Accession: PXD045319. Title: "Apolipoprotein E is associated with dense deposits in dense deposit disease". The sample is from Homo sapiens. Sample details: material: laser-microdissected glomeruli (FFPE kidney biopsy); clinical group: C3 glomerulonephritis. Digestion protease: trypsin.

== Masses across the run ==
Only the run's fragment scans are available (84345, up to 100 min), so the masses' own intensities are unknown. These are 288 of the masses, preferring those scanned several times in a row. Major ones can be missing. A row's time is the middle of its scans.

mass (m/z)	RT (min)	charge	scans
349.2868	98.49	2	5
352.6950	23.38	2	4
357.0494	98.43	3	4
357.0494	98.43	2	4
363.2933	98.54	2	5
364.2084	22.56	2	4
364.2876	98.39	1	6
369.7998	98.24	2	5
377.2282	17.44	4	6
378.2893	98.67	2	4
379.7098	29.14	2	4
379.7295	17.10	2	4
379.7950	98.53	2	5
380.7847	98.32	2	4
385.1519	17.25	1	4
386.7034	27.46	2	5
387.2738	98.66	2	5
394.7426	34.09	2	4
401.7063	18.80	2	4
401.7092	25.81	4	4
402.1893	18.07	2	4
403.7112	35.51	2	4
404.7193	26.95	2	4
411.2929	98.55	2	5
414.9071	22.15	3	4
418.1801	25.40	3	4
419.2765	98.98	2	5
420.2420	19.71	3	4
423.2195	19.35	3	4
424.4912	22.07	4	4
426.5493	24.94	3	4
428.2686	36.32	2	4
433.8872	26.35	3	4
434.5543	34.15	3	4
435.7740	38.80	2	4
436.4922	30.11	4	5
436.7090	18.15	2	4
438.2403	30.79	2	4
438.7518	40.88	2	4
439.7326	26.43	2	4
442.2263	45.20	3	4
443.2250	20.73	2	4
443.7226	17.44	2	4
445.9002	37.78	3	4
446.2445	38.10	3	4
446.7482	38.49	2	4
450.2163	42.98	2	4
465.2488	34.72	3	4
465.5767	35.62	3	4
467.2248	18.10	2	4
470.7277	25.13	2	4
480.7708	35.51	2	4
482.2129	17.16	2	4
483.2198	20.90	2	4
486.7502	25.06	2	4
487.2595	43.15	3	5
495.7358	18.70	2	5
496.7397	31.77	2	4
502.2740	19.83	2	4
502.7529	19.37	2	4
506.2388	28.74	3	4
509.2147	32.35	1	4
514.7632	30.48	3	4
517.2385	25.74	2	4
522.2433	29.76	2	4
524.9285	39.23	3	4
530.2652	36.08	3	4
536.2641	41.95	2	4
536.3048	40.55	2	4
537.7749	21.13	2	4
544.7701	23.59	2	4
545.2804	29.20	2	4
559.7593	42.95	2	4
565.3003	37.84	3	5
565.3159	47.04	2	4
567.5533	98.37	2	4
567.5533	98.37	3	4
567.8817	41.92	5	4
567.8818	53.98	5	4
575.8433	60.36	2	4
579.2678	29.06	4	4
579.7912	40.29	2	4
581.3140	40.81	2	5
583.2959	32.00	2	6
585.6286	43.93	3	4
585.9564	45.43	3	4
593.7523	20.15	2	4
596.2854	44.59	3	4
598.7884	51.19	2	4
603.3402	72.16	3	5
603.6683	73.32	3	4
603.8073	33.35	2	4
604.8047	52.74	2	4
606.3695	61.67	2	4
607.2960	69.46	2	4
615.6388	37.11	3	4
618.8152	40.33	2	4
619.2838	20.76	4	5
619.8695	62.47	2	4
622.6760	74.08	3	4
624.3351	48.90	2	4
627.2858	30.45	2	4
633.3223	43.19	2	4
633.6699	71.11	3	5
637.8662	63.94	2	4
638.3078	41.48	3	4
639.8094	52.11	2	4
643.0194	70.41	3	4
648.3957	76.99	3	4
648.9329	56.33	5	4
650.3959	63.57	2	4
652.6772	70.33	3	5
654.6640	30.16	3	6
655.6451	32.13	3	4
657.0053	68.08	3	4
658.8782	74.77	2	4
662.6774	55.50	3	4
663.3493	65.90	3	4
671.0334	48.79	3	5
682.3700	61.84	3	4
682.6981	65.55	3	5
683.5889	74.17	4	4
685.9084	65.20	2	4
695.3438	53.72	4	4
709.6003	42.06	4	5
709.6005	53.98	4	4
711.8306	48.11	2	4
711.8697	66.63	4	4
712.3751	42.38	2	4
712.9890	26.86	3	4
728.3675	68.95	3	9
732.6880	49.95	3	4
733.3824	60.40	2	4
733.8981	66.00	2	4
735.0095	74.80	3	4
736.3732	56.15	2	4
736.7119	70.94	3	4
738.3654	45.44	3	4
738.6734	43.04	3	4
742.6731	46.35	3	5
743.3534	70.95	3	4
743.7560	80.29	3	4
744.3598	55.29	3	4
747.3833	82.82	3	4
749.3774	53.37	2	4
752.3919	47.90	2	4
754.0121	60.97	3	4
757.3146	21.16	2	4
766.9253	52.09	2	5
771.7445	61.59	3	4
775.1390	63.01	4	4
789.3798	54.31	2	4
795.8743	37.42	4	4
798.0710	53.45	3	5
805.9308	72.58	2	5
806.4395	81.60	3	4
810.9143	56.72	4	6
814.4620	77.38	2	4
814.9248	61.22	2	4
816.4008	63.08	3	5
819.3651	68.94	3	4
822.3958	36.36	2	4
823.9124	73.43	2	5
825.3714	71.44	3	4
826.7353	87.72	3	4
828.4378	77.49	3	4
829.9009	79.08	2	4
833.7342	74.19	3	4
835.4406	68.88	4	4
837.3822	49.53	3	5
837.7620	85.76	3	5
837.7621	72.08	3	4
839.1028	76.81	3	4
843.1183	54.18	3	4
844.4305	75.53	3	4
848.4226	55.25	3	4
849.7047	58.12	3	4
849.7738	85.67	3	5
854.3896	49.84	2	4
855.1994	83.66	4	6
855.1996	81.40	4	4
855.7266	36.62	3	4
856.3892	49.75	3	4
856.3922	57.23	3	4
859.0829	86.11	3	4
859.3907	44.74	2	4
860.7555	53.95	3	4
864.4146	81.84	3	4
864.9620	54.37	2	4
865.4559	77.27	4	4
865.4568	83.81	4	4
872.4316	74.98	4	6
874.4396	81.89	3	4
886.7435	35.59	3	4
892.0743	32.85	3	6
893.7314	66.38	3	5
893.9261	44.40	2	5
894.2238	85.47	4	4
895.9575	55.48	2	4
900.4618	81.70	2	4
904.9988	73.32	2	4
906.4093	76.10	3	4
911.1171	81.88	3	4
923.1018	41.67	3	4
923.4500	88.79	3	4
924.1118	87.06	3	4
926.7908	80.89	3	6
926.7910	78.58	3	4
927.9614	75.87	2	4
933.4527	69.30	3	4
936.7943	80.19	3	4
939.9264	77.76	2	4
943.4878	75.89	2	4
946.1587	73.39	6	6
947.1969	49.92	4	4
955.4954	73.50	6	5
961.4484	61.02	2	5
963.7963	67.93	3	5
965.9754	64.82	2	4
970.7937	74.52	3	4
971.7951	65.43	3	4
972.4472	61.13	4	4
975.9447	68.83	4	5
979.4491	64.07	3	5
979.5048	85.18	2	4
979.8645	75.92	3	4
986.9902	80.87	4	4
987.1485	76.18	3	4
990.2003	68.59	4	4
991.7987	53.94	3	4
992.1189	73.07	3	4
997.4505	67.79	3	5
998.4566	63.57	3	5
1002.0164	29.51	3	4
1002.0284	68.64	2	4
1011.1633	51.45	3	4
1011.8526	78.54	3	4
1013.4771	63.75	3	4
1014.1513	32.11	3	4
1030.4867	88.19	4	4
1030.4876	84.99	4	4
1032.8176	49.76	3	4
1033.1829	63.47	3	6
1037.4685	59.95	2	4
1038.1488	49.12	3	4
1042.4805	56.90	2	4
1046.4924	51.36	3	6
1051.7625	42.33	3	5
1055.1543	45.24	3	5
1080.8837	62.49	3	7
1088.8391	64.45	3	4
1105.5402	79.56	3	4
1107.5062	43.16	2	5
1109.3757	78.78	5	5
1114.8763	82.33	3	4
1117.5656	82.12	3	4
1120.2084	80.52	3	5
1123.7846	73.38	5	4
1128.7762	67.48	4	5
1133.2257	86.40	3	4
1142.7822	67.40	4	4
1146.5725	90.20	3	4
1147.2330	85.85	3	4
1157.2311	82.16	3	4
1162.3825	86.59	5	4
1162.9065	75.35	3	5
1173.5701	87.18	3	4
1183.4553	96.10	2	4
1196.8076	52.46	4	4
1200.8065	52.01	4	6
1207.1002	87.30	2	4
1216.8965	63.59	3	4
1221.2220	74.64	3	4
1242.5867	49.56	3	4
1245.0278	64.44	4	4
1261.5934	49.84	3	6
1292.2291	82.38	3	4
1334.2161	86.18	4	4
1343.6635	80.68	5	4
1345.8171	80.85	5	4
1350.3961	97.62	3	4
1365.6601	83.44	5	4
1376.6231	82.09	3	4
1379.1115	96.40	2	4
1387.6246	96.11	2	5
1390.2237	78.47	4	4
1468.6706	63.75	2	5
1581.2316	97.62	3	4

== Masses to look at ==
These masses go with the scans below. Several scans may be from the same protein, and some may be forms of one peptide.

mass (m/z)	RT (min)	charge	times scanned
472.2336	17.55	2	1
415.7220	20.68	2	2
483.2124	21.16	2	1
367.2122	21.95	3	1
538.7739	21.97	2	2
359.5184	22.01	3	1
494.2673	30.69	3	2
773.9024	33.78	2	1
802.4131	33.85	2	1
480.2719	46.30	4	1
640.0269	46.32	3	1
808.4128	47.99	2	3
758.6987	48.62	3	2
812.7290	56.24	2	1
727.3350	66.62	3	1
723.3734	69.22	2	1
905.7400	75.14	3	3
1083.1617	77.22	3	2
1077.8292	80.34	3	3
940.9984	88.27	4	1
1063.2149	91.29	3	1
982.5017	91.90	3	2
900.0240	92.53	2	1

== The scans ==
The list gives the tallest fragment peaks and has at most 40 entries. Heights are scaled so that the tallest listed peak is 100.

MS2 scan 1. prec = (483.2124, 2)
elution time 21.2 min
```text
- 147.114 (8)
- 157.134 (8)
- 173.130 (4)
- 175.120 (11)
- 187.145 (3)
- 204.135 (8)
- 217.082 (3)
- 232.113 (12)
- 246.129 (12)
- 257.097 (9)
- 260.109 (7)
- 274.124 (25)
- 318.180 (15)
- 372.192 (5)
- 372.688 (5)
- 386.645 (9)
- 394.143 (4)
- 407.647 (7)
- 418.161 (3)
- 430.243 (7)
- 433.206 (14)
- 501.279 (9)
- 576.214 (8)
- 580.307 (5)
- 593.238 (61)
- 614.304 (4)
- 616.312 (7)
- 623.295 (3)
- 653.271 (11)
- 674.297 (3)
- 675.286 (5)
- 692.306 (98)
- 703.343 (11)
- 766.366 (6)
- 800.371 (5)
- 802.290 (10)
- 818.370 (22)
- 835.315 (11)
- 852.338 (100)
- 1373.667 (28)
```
Shortlist:
1) IC(cam)VC(cam)DNGK, almost certain
Identified fragments:
| m/z | ion |
|---|---|
| 147.114 | y1 |
| 204.135 | y2 |
| 318.180 | y3 |
| 433.206 | y4 |
| 593.238 | y5 |
| 692.306 | y6 |
| 852.338 | y7 |
| 274.124 | b2 |
| 576.214 | y5-NH3 |
| 674.297 | y6-H2O |
| 675.286 | y6-NH3 |
| 835.315 | y7-NH3 |
| 418.161 | y7-NH3++ |
| 802.290 | b7-NH3 |
| 246.129 | a2 |
| 232.113 | int(C(cam)V-CO) |
| 260.109 | int(C(cam)V) |
Apparently also in the isolation window: FDSDAASPR (2+, m/z 483.22): y1 175.120, y4 430.243, y5 501.279, y6 616.312, y7 703.343, y8 818.370

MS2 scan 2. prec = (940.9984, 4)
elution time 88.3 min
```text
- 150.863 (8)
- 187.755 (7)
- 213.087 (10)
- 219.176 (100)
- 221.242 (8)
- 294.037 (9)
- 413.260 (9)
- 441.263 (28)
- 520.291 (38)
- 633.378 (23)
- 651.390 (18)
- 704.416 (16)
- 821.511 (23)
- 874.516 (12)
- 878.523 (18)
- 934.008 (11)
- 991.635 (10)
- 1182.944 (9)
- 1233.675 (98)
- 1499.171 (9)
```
Shortlist:
1) RGGAVPIGIGIGNADITEM(ox)QTISFIPDFAVAIPTFR, highly likely
Identified fragments:
| m/z | ion |
|---|---|
| 520.291 | y4 |
| 633.378 | y5 |
| 704.416 | y6 |
| 874.516 | y8 |
| 1233.675 | y11 |
| 441.263 | b5 |
| 651.390 | b7 |
| 821.511 | b9 |
| 878.523 | b10 |
| 213.087 | int(PD) |

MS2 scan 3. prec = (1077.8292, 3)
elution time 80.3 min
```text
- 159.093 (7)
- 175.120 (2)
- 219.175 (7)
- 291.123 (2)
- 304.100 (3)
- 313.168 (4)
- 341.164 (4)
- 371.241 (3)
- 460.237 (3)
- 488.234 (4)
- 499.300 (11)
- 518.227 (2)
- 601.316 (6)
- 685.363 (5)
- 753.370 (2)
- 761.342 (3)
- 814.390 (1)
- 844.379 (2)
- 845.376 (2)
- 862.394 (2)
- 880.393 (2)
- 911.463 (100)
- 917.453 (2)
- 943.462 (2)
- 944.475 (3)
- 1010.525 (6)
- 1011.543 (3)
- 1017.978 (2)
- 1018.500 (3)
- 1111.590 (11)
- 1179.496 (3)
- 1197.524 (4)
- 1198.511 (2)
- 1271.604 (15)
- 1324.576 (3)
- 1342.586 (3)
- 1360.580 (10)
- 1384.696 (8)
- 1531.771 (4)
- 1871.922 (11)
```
Shortlist:
1) DMGLTSSFESAAYPGWFLC(cam)TVPEADQPVR, almost certain
Identified fragments:
| m/z | ion |
|---|---|
| 175.120 | y1 |
| 371.241 | y3 |
| 499.300 | y4 |
| 685.363 | y6 |
| 814.390 | y7 |
| 911.463 | y8 |
| 1010.525 | y9 |
| 1111.590 | y10 |
| 1271.604 | y11 |
| 1384.696 | y12 |
| 1531.771 | y13 |
| 1871.922 | y16 |
| 1017.978 | y17++ |
| 304.100 | b3 |
| 518.227 | b5 |
| 1197.524 | b12 |
| 1360.580 | b13 |
| 1179.496 | b12-H2O |
| 1342.586 | b13-H2O |
| 341.164 | int(PGW) |
| 488.234 | int(PGWF) |
| 601.316 | int(PGWFL) |
| 159.093 | imm(W) |

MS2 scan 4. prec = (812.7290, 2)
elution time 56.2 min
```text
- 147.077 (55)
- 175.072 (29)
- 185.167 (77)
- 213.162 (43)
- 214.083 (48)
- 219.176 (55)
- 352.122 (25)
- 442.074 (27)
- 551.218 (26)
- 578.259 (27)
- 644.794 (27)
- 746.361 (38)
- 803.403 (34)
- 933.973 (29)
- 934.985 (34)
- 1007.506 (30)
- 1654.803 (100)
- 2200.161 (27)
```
Shortlist: none found

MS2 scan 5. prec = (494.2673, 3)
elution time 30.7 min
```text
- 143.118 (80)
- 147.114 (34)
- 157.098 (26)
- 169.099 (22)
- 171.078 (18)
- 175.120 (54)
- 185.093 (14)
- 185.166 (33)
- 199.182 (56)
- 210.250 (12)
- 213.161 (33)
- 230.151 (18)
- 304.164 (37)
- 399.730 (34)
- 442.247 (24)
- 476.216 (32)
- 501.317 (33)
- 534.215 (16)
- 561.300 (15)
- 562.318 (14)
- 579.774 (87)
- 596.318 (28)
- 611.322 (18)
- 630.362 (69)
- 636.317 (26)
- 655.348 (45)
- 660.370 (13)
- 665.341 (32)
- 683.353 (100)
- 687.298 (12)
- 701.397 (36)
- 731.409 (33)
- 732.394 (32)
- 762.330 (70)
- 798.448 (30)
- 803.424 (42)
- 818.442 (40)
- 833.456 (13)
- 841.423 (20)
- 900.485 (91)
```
Shortlist:
1) (cam)-RVEPGSPAEAAALR, about even
2) RVE(cam)PGSPAEAAALR, less likely
Identified fragments (first sequence):
| m/z | ion |
|---|---|
| 175.120 | y1 |
| 501.317 | y5 |
| 630.362 | y6 |
| 701.397 | y7 |
| 798.448 | y8 |
| 399.730 | y8++ |
| 442.247 | b3 |
| 596.318 | b5 |
| 683.353 | b6 |
| 665.341 | b6-H2O |

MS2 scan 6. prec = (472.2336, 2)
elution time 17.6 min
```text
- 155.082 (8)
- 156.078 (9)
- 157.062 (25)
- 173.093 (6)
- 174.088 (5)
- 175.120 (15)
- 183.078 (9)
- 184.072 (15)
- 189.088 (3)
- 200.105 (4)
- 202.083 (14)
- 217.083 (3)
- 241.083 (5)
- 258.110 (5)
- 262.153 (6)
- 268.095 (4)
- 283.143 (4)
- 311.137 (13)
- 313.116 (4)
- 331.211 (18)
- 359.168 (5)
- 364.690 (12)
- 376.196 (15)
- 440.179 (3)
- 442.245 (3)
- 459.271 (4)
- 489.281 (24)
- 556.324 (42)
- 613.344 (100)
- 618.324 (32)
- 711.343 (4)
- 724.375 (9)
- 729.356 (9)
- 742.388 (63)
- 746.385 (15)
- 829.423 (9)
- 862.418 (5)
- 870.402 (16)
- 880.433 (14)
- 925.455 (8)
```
Shortlist:
1) (cam)-GSEGPQGVR, highly likely
Identified fragments:
| m/z | ion |
|---|---|
| 175.120 | y1 |
| 331.211 | y3 |
| 459.271 | y4 |
| 556.324 | y5 |
| 613.344 | y6 |
| 742.388 | y7 |
| 829.423 | y8 |
| 202.083 | b2 |
| 442.245 | y4-NH3 |
| 724.375 | y7-H2O |
| 184.072 | b2-H2O |
| 313.116 | b3-H2O |
| 174.088 | a2 |
| 155.082 | int(GP) |
| 189.088 | int(SE-CO) |
| 217.083 | int(SE) |
| 283.143 | int(GPQ) |

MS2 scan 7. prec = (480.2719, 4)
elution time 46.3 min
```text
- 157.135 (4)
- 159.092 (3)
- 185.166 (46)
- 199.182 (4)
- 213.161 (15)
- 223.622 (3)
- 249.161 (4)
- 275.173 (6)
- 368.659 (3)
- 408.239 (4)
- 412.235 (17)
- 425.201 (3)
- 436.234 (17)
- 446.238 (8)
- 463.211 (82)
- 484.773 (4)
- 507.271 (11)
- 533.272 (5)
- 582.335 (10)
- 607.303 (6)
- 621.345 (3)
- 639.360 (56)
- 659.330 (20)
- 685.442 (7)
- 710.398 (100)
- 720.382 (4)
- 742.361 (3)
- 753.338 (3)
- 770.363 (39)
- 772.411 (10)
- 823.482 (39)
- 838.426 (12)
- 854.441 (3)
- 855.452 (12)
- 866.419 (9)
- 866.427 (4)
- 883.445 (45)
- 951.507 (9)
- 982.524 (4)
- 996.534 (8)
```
Shortlist:
1) VLYLHNNQLLAGGLHAGK, almost certain
Identified fragments:
| m/z | ion |
|---|---|
| 275.173 | y3 |
| 412.235 | y4 |
| 582.335 | y6 |
| 639.360 | y7 |
| 710.398 | y8 |
| 823.482 | y9 |
| 213.161 | b2 |
| 982.524 | b8 |
| 185.166 | a2 |

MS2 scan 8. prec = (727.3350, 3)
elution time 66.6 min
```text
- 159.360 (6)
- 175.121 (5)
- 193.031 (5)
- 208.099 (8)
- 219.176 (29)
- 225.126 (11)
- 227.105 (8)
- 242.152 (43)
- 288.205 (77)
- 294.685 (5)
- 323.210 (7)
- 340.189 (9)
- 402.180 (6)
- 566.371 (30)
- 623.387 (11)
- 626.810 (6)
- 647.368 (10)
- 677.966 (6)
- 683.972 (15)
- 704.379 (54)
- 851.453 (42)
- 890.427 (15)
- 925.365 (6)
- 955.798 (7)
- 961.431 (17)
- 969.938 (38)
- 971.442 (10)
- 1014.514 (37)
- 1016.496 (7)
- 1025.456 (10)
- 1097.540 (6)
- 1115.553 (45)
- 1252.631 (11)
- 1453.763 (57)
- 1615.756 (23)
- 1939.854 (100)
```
Shortlist:
1) LQC(cam)YSFEHTYFGPFDLR, almost certain
Identified fragments:
| m/z | ion |
|---|---|
| 175.121 | y1 |
| 288.205 | y2 |
| 647.368 | y5 |
| 704.379 | y6 |
| 851.453 | y7 |
| 1014.514 | y8 |
| 1115.553 | y9 |
| 1252.631 | y10 |
| 626.810 | y10++ |
| 1615.756 | y13 |
| 969.938 | y15++ |
| 242.152 | b2 |
| 402.180 | b3 |
| 1097.540 | y9-H2O |
| 961.431 | y15-NH3++ |
| 1025.456 | y16-NH3++ |
| 225.126 | b2-NH3 |

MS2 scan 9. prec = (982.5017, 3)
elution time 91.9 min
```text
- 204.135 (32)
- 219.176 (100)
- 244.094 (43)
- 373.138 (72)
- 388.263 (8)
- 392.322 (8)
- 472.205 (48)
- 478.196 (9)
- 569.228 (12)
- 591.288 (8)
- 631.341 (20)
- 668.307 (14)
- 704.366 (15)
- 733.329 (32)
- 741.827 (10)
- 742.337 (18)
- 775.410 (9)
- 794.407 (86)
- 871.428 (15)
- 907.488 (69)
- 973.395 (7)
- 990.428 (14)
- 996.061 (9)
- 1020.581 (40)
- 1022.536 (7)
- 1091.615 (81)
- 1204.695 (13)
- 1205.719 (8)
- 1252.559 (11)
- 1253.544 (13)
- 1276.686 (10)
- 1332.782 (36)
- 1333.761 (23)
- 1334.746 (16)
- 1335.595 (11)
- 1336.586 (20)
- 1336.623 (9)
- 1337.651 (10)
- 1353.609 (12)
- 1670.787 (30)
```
Shortlist:
1) DQEVNFQEYVTFLGALALIYNEALKG, almost certain
Identified fragments:
| m/z | ion |
|---|---|
| 204.135 | y2 |
| 388.263 | y4 |
| 631.341 | y6 |
| 794.407 | y7 |
| 907.488 | y8 |
| 1020.581 | y9 |
| 1091.615 | y10 |
| 1204.695 | y11 |
| 1332.782 | y13 |
| 244.094 | b2 |
| 373.138 | b3 |
| 472.205 | b4 |
| 733.329 | b6 |
| 990.428 | b8 |
| 1252.559 | b10 |
| 1353.609 | b11 |
| 1670.787 | b14 |
| 569.228 | b5-NH3 |
| 973.395 | b8-NH3 |
| 1335.595 | b11-H2O |
| 1336.586 | b11-NH3 |
| 478.196 | int(YNEA) |

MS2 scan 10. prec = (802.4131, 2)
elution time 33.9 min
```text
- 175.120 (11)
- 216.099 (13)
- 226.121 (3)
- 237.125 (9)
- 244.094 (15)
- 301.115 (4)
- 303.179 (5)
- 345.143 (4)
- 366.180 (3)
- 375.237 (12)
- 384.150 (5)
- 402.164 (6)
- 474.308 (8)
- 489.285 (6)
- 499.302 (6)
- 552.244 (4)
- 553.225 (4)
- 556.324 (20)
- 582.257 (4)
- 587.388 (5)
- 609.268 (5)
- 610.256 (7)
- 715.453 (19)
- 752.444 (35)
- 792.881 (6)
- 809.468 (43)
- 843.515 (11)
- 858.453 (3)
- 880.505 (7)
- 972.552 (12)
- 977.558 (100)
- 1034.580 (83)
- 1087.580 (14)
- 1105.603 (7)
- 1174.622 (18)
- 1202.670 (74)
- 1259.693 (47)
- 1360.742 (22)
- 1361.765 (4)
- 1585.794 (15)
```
Shortlist:
1) (cam)-GETGPAGPAGPVGPVGAR, about even
2) GE(cam)TGPAGPAGPVGPVGAR, less likely
Identified fragments (first sequence):
| m/z | ion |
|---|---|
| 175.120 | y1 |
| 303.179 | y3 |
| 499.302 | y5 |
| 556.324 | y6 |
| 752.444 | y8 |
| 809.468 | y9 |
| 880.505 | y10 |
| 977.558 | y11 |
| 489.285 | y11++ |
| 1034.580 | y12 |
| 1202.670 | y14 |
| 1259.693 | y15 |
| 1360.742 | y16 |
| 244.094 | b2 |
| 345.143 | b3 |
| 402.164 | b4 |
| 384.150 | b4-H2O |
| 552.244 | b6-H2O |
| 609.268 | b7-H2O |
| 216.099 | a2 |
| 226.121 | int(GPA) |

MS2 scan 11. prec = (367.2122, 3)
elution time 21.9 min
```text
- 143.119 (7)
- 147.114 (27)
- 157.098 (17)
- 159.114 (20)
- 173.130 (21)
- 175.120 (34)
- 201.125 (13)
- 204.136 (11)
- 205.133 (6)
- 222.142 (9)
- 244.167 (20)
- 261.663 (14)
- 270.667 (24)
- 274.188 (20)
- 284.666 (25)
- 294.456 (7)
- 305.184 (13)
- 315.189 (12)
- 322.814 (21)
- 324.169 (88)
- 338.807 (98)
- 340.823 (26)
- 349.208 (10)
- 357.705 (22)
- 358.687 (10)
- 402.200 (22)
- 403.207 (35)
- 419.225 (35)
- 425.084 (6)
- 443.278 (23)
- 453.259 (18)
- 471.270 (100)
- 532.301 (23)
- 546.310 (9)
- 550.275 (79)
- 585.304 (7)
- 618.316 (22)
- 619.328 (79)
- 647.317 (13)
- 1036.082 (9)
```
Shortlist:
1) LRGGSPLNTGK, almost certain
Identified fragments:
| m/z | ion |
|---|---|
| 147.114 | y1 |
| 204.136 | y2 |
| 305.184 | y3 |
| 419.225 | y4 |
| 315.189 | y6++ |
| 471.270 | b5 |
| 284.666 | b6++ |
| 402.200 | y4-NH3 |
| 453.259 | b5-H2O |
| 443.278 | a5 |

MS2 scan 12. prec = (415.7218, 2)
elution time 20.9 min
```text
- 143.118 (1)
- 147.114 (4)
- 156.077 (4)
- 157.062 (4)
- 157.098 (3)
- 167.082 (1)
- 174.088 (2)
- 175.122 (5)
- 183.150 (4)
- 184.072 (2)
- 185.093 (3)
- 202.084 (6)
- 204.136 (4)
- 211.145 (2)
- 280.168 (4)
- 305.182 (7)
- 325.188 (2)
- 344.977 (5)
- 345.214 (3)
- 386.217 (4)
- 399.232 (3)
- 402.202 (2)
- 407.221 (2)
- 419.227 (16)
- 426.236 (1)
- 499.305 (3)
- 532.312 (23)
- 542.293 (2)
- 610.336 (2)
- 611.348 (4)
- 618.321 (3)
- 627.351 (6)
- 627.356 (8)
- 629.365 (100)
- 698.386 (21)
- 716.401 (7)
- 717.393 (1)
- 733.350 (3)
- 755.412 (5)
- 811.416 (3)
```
Relative to scan 11, the neutral mass is about 269.19 Da lighter. Recurring here: scan 11's y1, y2, y3 and y4. Shifted by that mass: that scan's b5 to 202.084 (b3 here).
Shortlist:
1) GGSPLNTGK, almost certain
Identified fragments:
| m/z | ion |
|---|---|
| 147.114 | y1 |
| 204.136 | y2 |
| 305.182 | y3 |
| 419.227 | y4 |
| 532.312 | y5 |
| 629.365 | y6 |
| 716.401 | y7 |
| 202.084 | b3 |
| 402.202 | y4-NH3 |
| 698.386 | y7-H2O |
| 755.412 | y8-H2O |
| 184.072 | b3-H2O |
| 174.088 | a3 |
| 157.098 | int(SP-CO) |
| 167.082 | int(SP-H2O) |
| 183.150 | int(PL-CO) |
| 185.093 | int(SP) |
| 211.145 | int(PL) |
| 325.188 | int(PLN) |
| 426.236 | int(PLNT) |

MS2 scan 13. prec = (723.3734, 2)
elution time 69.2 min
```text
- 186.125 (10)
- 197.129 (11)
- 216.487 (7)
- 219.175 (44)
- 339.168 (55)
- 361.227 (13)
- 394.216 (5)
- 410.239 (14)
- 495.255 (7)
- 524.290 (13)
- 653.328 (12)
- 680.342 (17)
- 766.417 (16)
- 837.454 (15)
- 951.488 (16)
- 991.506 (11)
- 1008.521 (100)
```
Shortlist:
1) (pyro)-QINVGNALEYVSR, almost certain
Identified fragments:
| m/z | ion |
|---|---|
| 361.227 | y3 |
| 524.290 | y4 |
| 653.328 | y5 |
| 766.417 | y6 |
| 837.454 | y7 |
| 951.488 | y8 |
| 1008.521 | y9 |
| 339.168 | b3 |
| 495.255 | b5 |
| 680.342 | b7 |
| 991.506 | y9-NH3 |
| 197.129 | a2 |

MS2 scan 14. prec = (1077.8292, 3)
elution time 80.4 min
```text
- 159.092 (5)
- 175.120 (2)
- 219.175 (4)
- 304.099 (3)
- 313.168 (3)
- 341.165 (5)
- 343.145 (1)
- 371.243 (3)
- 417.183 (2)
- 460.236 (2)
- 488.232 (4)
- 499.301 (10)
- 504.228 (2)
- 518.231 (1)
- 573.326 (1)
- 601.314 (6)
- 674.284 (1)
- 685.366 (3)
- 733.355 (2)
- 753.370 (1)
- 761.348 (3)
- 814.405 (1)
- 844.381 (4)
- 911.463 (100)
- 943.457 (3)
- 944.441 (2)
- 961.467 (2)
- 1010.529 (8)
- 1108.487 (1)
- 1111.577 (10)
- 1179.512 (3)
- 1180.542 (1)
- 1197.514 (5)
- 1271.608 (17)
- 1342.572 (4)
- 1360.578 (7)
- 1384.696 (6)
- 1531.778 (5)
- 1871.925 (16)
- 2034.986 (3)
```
Same precursor as scan 3 and at about the same time. The peaks in common include scan 3's y7, y8, y9, y10, y11, y12, y13 and y16.
Shortlist:
1) DMGLTSSFESAAYPGWFLC(cam)TVPEADQPVR, almost certain
Identified fragments:
| m/z | ion |
|---|---|
| 175.120 | y1 |
| 371.243 | y3 |
| 499.301 | y4 |
| 685.366 | y6 |
| 814.405 | y7 |
| 911.463 | y8 |
| 1010.529 | y9 |
| 1111.577 | y10 |
| 1271.608 | y11 |
| 1384.696 | y12 |
| 1531.778 | y13 |
| 1871.925 | y16 |
| 2034.986 | y17 |
| 304.099 | b3 |
| 417.183 | b4 |
| 518.231 | b5 |
| 1197.514 | b12 |
| 1360.578 | b13 |
| 674.284 | b7-H2O |
| 1179.512 | b12-H2O |
| 1342.572 | b13-H2O |
| 341.165 | int(PGW) |
| 488.232 | int(PGWF) |
| 504.228 | int(YPGW) |
| 601.314 | int(PGWFL) |
| 761.348 | int(PGWFLC(cam)) |
| 159.092 | imm(W) |

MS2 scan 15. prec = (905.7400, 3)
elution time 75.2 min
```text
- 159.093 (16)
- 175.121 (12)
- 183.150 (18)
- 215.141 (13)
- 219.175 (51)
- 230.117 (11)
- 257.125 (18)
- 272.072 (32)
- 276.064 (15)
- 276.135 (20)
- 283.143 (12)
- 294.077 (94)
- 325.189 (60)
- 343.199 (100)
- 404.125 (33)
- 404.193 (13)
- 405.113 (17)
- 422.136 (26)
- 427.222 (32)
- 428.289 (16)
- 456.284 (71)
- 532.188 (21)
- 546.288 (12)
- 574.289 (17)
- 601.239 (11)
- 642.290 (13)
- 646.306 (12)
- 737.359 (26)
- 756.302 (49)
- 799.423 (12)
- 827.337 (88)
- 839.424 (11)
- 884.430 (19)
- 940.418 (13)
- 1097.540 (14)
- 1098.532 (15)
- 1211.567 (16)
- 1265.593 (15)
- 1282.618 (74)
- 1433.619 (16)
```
Shortlist:
1) LTQLPEN(deam)GGWNAPITDFYFQQC(cam)D, highly likely
Identified fragments:
| m/z | ion |
|---|---|
| 294.077 | y2 |
| 422.136 | y3 |
| 1433.619 | y11 |
| 215.141 | b2 |
| 343.199 | b3 |
| 456.284 | b4 |
| 1097.540 | b10 |
| 1211.567 | b11 |
| 1282.618 | b12 |
| 276.064 | y2-H2O |
| 404.125 | y3-H2O |
| 405.113 | y3-NH3 |
| 532.188 | y4-H2O |
| 325.189 | b3-H2O |
| 1265.593 | b12-NH3 |
| 428.289 | a4 |
| 257.125 | int(QQ) |
| 276.135 | int(FQ) |
| 283.143 | int(NAP) |
| 404.193 | int(FQQ) |
| 427.222 | int(PITD) |
| 574.289 | int(PITDF) |
| 737.359 | int(PITDFY) |
| 159.093 | imm(W) |

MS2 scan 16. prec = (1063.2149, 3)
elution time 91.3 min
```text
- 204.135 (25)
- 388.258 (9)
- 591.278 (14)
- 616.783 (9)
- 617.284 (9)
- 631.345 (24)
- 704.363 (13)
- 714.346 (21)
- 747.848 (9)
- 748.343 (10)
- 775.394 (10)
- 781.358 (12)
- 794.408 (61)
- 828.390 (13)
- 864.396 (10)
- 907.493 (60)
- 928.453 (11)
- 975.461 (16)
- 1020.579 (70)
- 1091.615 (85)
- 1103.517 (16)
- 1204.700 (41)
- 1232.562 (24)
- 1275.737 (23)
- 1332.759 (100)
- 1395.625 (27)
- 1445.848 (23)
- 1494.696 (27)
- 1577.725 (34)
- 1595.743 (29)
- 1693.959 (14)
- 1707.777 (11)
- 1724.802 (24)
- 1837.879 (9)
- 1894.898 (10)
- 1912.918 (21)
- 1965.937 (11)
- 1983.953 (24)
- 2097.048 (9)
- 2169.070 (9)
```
Relative to scan 9, the neutral mass is about 242.14 Da heavier. The peaks in common include that scan's y4, y6, y7, y8, y9, y10, y11 and y13. Moved by the same mass: that scan's b4 to 714.346 (b6 here), b6 to 975.461 (b8 here), b8 to 1232.562 (b10 here), b10 to 1494.696 (b12 here), b11 to 1595.743 (b13 here).
Shortlist:
1) NKDQEVNFQEYVTFLGALALIYNEALKG, almost certain
Identified fragments:
| m/z | ion |
|---|---|
| 204.135 | y2 |
| 388.258 | y4 |
| 631.345 | y6 |
| 794.408 | y7 |
| 907.493 | y8 |
| 1020.579 | y9 |
| 1091.615 | y10 |
| 1204.700 | y11 |
| 1275.737 | y12 |
| 1332.759 | y13 |
| 1445.848 | y14 |
| 1693.959 | y16 |
| 714.346 | b6 |
| 828.390 | b7 |
| 975.461 | b8 |
| 1103.517 | b9 |
| 1232.562 | b10 |
| 616.783 | b10++ |
| 1395.625 | b11 |
| 1494.696 | b12 |
| 747.848 | b12++ |
| 1595.743 | b13 |
| 928.453 | b15++ |
| 1912.918 | b16 |
| 1983.953 | b17 |
| 2097.048 | b18 |
| 1577.725 | b13-H2O |
| 1724.802 | b14-H2O |
| 1837.879 | b15-H2O |
| 1894.898 | b16-H2O |
| 1965.937 | b17-H2O |
| 617.284 | b10++ M+1 |
| 748.343 | b12++ M+1 |

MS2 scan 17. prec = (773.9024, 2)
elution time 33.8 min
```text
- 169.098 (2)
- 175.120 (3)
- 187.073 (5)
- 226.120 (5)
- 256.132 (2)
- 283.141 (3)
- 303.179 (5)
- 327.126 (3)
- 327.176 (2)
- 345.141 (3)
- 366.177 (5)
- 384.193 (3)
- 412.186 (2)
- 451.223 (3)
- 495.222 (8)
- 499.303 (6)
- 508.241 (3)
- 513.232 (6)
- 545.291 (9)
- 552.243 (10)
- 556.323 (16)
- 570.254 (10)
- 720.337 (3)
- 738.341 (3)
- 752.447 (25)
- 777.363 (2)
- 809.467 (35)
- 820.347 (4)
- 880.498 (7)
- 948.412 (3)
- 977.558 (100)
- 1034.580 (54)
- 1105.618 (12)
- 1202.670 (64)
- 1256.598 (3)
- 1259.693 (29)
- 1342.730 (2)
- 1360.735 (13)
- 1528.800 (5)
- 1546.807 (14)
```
Shortlist:
1) GETGPAGPAGPVGPVGAR, almost certain
Identified fragments:
| m/z | ion |
|---|---|
| 175.120 | y1 |
| 303.179 | y3 |
| 499.303 | y5 |
| 556.323 | y6 |
| 752.447 | y8 |
| 809.467 | y9 |
| 880.498 | y10 |
| 977.558 | y11 |
| 1034.580 | y12 |
| 1105.618 | y13 |
| 1202.670 | y14 |
| 1259.693 | y15 |
| 1360.735 | y16 |
| 187.073 | b2 |
| 345.141 | b4 |
| 513.232 | b6 |
| 570.254 | b7 |
| 738.341 | b9 |
| 1342.730 | y16-H2O |
| 495.222 | b6-H2O |
| 552.243 | b7-H2O |
| 720.337 | b9-H2O |
| 777.363 | b10-H2O |
| 1546.807 | precursor |
| 169.098 | int(PA) |
| 226.120 | int(GPA) |
| 256.132 | int(TGP) |
| 283.141 | int(GPAG) |

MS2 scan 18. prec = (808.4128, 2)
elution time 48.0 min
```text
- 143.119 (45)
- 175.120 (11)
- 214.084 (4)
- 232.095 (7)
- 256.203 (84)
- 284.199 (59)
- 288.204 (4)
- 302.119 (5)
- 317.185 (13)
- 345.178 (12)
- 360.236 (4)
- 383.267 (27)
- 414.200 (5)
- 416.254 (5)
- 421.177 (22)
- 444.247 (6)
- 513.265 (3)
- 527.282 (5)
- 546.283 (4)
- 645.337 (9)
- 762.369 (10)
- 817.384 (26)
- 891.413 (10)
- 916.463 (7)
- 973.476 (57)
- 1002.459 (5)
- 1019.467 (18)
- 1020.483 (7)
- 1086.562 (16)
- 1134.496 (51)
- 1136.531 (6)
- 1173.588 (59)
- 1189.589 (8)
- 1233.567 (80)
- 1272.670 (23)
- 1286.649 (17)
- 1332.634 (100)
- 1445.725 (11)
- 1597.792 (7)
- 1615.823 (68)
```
Shortlist:
1) (cam)-LLVVDQETDEELR, more likely than not
Identified fragments:
| m/z | ion |
|---|---|
| 175.120 | y1 |
| 288.204 | y2 |
| 762.369 | y6 |
| 891.413 | y7 |
| 1019.467 | y8 |
| 1134.496 | y9 |
| 1233.567 | y10 |
| 1332.634 | y11 |
| 1445.725 | y12 |
| 284.199 | b2 |
| 383.267 | b3 |
| 143.119 | a1 |
| 256.203 | a2 |
| 1615.823 | precursor |

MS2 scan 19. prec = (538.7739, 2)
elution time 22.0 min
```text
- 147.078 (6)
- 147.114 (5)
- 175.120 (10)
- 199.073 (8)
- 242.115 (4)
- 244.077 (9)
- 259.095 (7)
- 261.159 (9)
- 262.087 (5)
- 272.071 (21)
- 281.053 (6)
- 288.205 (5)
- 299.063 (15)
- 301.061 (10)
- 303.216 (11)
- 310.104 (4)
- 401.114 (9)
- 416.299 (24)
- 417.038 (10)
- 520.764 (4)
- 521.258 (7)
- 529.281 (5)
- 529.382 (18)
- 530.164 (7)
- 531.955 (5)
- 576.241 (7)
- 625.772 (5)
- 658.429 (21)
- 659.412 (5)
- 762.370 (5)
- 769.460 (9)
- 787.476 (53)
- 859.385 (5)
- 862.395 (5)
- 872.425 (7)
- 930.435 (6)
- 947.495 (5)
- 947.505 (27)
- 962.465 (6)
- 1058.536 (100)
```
Shortlist:
1) EC(cam)EEIIRK, almost certain
Identified fragments:
| m/z | ion |
|---|---|
| 147.114 | y1 |
| 303.216 | y2 |
| 416.299 | y3 |
| 529.382 | y4 |
| 658.429 | y5 |
| 787.476 | y6 |
| 947.495 | y7 |
| 930.435 | b7 |
| 769.460 | y6-H2O |
| 272.071 | b2-H2O |
| 401.114 | b3-H2O |
| 530.164 | b4-H2O |
| 262.087 | a2 |

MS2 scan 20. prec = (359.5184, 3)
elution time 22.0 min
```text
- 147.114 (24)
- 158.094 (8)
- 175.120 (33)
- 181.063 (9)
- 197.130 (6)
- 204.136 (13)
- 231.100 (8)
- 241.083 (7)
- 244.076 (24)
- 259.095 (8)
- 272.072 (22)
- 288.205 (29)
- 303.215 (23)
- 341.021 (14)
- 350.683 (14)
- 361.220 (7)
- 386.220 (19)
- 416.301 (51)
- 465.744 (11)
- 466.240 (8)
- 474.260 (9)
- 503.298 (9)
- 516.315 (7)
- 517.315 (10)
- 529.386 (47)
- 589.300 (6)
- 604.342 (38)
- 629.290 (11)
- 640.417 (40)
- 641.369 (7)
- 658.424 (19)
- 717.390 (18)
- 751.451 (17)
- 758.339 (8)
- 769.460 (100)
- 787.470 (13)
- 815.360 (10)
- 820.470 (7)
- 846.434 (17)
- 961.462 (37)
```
The same neutral mass as scan 19, in a different charge state and at about the same time. Recurring here: scan 19's y1, y2, y3, y4, y5 and y6.
Shortlist:
1) EC(cam)EEIIRK, almost certain
Identified fragments:
| m/z | ion |
|---|---|
| 147.114 | y1 |
| 303.215 | y2 |
| 416.301 | y3 |
| 529.386 | y4 |
| 658.424 | y5 |
| 787.470 | y6 |
| 474.260 | y7++ |
| 640.417 | y5-H2O |
| 769.460 | y6-H2O |
| 465.744 | y7-NH3++ |
| 272.072 | b2-H2O |
| 231.100 | int(EE-CO) |
| 241.083 | int(EE-H2O) |
| 259.095 | int(EE) |

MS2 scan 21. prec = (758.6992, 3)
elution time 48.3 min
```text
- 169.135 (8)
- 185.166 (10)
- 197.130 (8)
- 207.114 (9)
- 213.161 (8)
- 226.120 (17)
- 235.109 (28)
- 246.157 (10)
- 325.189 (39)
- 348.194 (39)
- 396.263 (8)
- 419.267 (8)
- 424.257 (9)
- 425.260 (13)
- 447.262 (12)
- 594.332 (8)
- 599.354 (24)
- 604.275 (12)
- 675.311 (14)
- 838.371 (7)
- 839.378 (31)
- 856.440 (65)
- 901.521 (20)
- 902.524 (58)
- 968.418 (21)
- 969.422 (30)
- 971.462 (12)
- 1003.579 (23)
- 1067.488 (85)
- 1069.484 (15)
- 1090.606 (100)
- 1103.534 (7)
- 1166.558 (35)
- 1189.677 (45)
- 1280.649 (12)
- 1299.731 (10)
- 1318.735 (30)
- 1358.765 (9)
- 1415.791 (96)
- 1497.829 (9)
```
Shortlist:
1) LLSQQQADGSFQDPC(cam)PVLDR, about even
Identified fragments:
| m/z | ion |
|---|---|
| 599.354 | y5 |
| 856.440 | y7 |
| 971.462 | y8 |
| 424.257 | b4-H2O |

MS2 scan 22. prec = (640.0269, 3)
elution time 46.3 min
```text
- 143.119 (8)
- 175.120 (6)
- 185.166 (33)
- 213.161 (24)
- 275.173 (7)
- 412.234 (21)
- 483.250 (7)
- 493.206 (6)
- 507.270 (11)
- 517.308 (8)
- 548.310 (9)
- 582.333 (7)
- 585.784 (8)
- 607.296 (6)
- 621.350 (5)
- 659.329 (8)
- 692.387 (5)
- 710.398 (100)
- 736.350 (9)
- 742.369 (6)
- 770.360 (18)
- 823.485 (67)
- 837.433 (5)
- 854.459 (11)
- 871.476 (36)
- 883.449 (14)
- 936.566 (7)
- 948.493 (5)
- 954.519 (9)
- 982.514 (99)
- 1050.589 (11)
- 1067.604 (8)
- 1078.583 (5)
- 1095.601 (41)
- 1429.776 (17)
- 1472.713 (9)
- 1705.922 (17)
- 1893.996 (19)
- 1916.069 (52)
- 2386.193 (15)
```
Same neutral mass as scan 7, in a different charge state and at about the same time. The peaks in common include scan 7's b2, b8, y3, y4, y8 and y9.
Shortlist:
1) VLYLHNNQLLAGGLHAGK, almost certain
Identified fragments:
| m/z | ion |
|---|---|
| 275.173 | y3 |
| 412.234 | y4 |
| 710.398 | y8 |
| 823.485 | y9 |
| 936.566 | y10 |
| 1429.776 | y14 |
| 1705.922 | y16 |
| 213.161 | b2 |
| 854.459 | b7 |
| 982.514 | b8 |
| 1095.601 | b9 |
| 548.310 | b9++ |
| 837.433 | b7-NH3 |
| 483.250 | b8-NH3++ |
| 1078.583 | b9-NH3 |
| 185.166 | a2 |
| 954.519 | a8 |
| 1067.604 | a9 |

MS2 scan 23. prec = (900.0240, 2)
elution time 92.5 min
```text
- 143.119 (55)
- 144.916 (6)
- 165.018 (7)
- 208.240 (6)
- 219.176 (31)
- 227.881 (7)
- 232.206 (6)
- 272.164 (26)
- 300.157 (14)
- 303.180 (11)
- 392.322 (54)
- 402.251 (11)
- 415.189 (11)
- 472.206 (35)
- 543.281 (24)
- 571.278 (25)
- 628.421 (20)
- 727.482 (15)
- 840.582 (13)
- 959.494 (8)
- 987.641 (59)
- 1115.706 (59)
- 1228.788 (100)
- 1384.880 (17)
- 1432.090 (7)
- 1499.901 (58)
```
Shortlist:
1) (cam)-IEDGVLQFLVLLVAGR, about even
2) IE(cam)DGVLQFLVLLVAGR, less likely
Identified fragments (first sequence):
| m/z | ion |
|---|---|
| 303.180 | y3 |
| 402.251 | y4 |
| 628.421 | y6 |
| 727.482 | y7 |
| 840.582 | y8 |
| 987.641 | y9 |
| 1115.706 | y10 |
| 1228.788 | y11 |
| 1384.880 | y13 |
| 1499.901 | y14 |
| 300.157 | b2 |
| 415.189 | b3 |
| 472.206 | b4 |
| 571.278 | b5 |
| 959.494 | b8 |
| 143.119 | a1 |
| 272.164 | a2 |
| 543.281 | a5 |

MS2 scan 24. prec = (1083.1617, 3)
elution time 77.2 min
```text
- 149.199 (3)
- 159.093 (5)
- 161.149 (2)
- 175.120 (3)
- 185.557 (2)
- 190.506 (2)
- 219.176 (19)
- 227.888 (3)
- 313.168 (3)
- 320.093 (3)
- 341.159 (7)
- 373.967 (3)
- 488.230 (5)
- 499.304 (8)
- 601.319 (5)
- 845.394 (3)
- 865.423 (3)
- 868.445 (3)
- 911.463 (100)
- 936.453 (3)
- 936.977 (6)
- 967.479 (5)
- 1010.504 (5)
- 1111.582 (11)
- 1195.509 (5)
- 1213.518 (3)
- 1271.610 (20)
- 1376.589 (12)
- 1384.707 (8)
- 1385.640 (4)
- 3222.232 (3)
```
Compared with scan 3, this peptide measures about 16.00 Da heavier. The peaks in common include scan 3's y1, y4, y8, y10, y11 and y12. Shifted by that mass: that scan's b3 to 320.093, b12 to 1213.518, b13 to 1376.589.
Shortlist:
1) DM(ox)GLTSSFESAAYPGWFLC(cam)TVPEADQPVR, highly likely
Identified fragments:
| m/z | ion |
|---|---|
| 175.120 | y1 |
| 499.304 | y4 |
| 911.463 | y8 |
| 1111.582 | y10 |
| 1271.610 | y11 |
| 1384.707 | y12 |
| 936.453 | y16++ |
| 320.093 | b3 |
| 1213.518 | b12 |
| 1376.589 | b13 |
| 1195.509 | b12-H2O |
| 488.230 | int(PGWF) |
| 601.319 | int(PGWFL) |
| 159.093 | imm(W) |

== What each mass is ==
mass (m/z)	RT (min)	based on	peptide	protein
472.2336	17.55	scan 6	(cam)-GSEGPQGVR	COL1A1
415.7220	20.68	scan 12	GGSPLNTGK	COL6A3
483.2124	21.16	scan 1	IC(cam)VC(cam)DNGK	COL1A1
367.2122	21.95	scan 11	LRGGSPLNTGK	COL6A3
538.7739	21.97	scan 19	EC(cam)EEIIRK	FGB
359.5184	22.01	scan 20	EC(cam)EEIIRK	FGB
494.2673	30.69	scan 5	(cam)-RVEPGSPAEAAALR (uncertain)	NHERF2, if the peptide is right
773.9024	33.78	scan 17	GETGPAGPAGPVGPVGAR	COL1A1
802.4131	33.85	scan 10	(cam)-GETGPAGPAGPVGPVGAR (only a guess)	COL1A1, if the peptide is right
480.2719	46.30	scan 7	VLYLHNNQLLAGGLHAGK	IL36RN
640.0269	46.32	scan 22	VLYLHNNQLLAGGLHAGK	IL36RN
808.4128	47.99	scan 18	(cam)-LLVVDQETDEELR (uncertain)	NHERF2, if the peptide is right
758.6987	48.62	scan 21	LLSQQQADGSFQDPC(cam)PVLDR (uncertain)	C4A, if the peptide is right
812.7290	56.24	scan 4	not assigned	-
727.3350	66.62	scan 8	LQC(cam)YSFEHTYFGPFDLR	LYPD5
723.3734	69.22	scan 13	(pyro)-QINVGNALEYVSR	COL6A3
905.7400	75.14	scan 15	LTQLPEN(deam)GGWNAPITDFYFQQC(cam)D	IL36RN
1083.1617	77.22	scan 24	DM(ox)GLTSSFESAAYPGWFLC(cam)TVPEADQPVR	IL36RN
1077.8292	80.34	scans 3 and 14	DMGLTSSFESAAYPGWFLC(cam)TVPEADQPVR	IL36RN
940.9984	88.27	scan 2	RGGAVPIGIGIGNADITEM(ox)QTISFIPDFAVAIPTFR	COL6A3
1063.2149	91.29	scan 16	NKDQEVNFQEYVTFLGALALIYNEALKG	S100A6
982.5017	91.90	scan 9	DQEVNFQEYVTFLGALALIYNEALKG	S100A6
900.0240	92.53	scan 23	(cam)-IEDGVLQFLVLLVAGR (only a guess)	COL6A3, if the peptide is right

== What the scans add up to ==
- Scans 1, 6 and 17: 3 peptides of Collagen alpha-1(I) chain (COL1A1, P02452). These scans cover residues 60-67, 362-370 and 1067-1084 of its 1464 residues. Scan 10 may belong here too.
- Scans 2, 11, 12 and 13: 4 peptides of Collagen alpha-3(VI) chain (COL6A3, P12111). These scans cover residues 1157-1192, 1309-1321 and 1508-1518 of its 3177 residues. Scan 23 may belong here too.
- Scans 3, 7, 14, 15, 22 and 24: 3 peptides of Interleukin-36 receptor antagonist protein (IL36RN, Q9UBH0). These scans cover residues 18-35 and 104-155 of its 155 residues.
- Scans 9 and 16: 2 peptides of Protein S100-A6 (S100A6, P06703). These scans cover residues 63-90 of its 90 residues.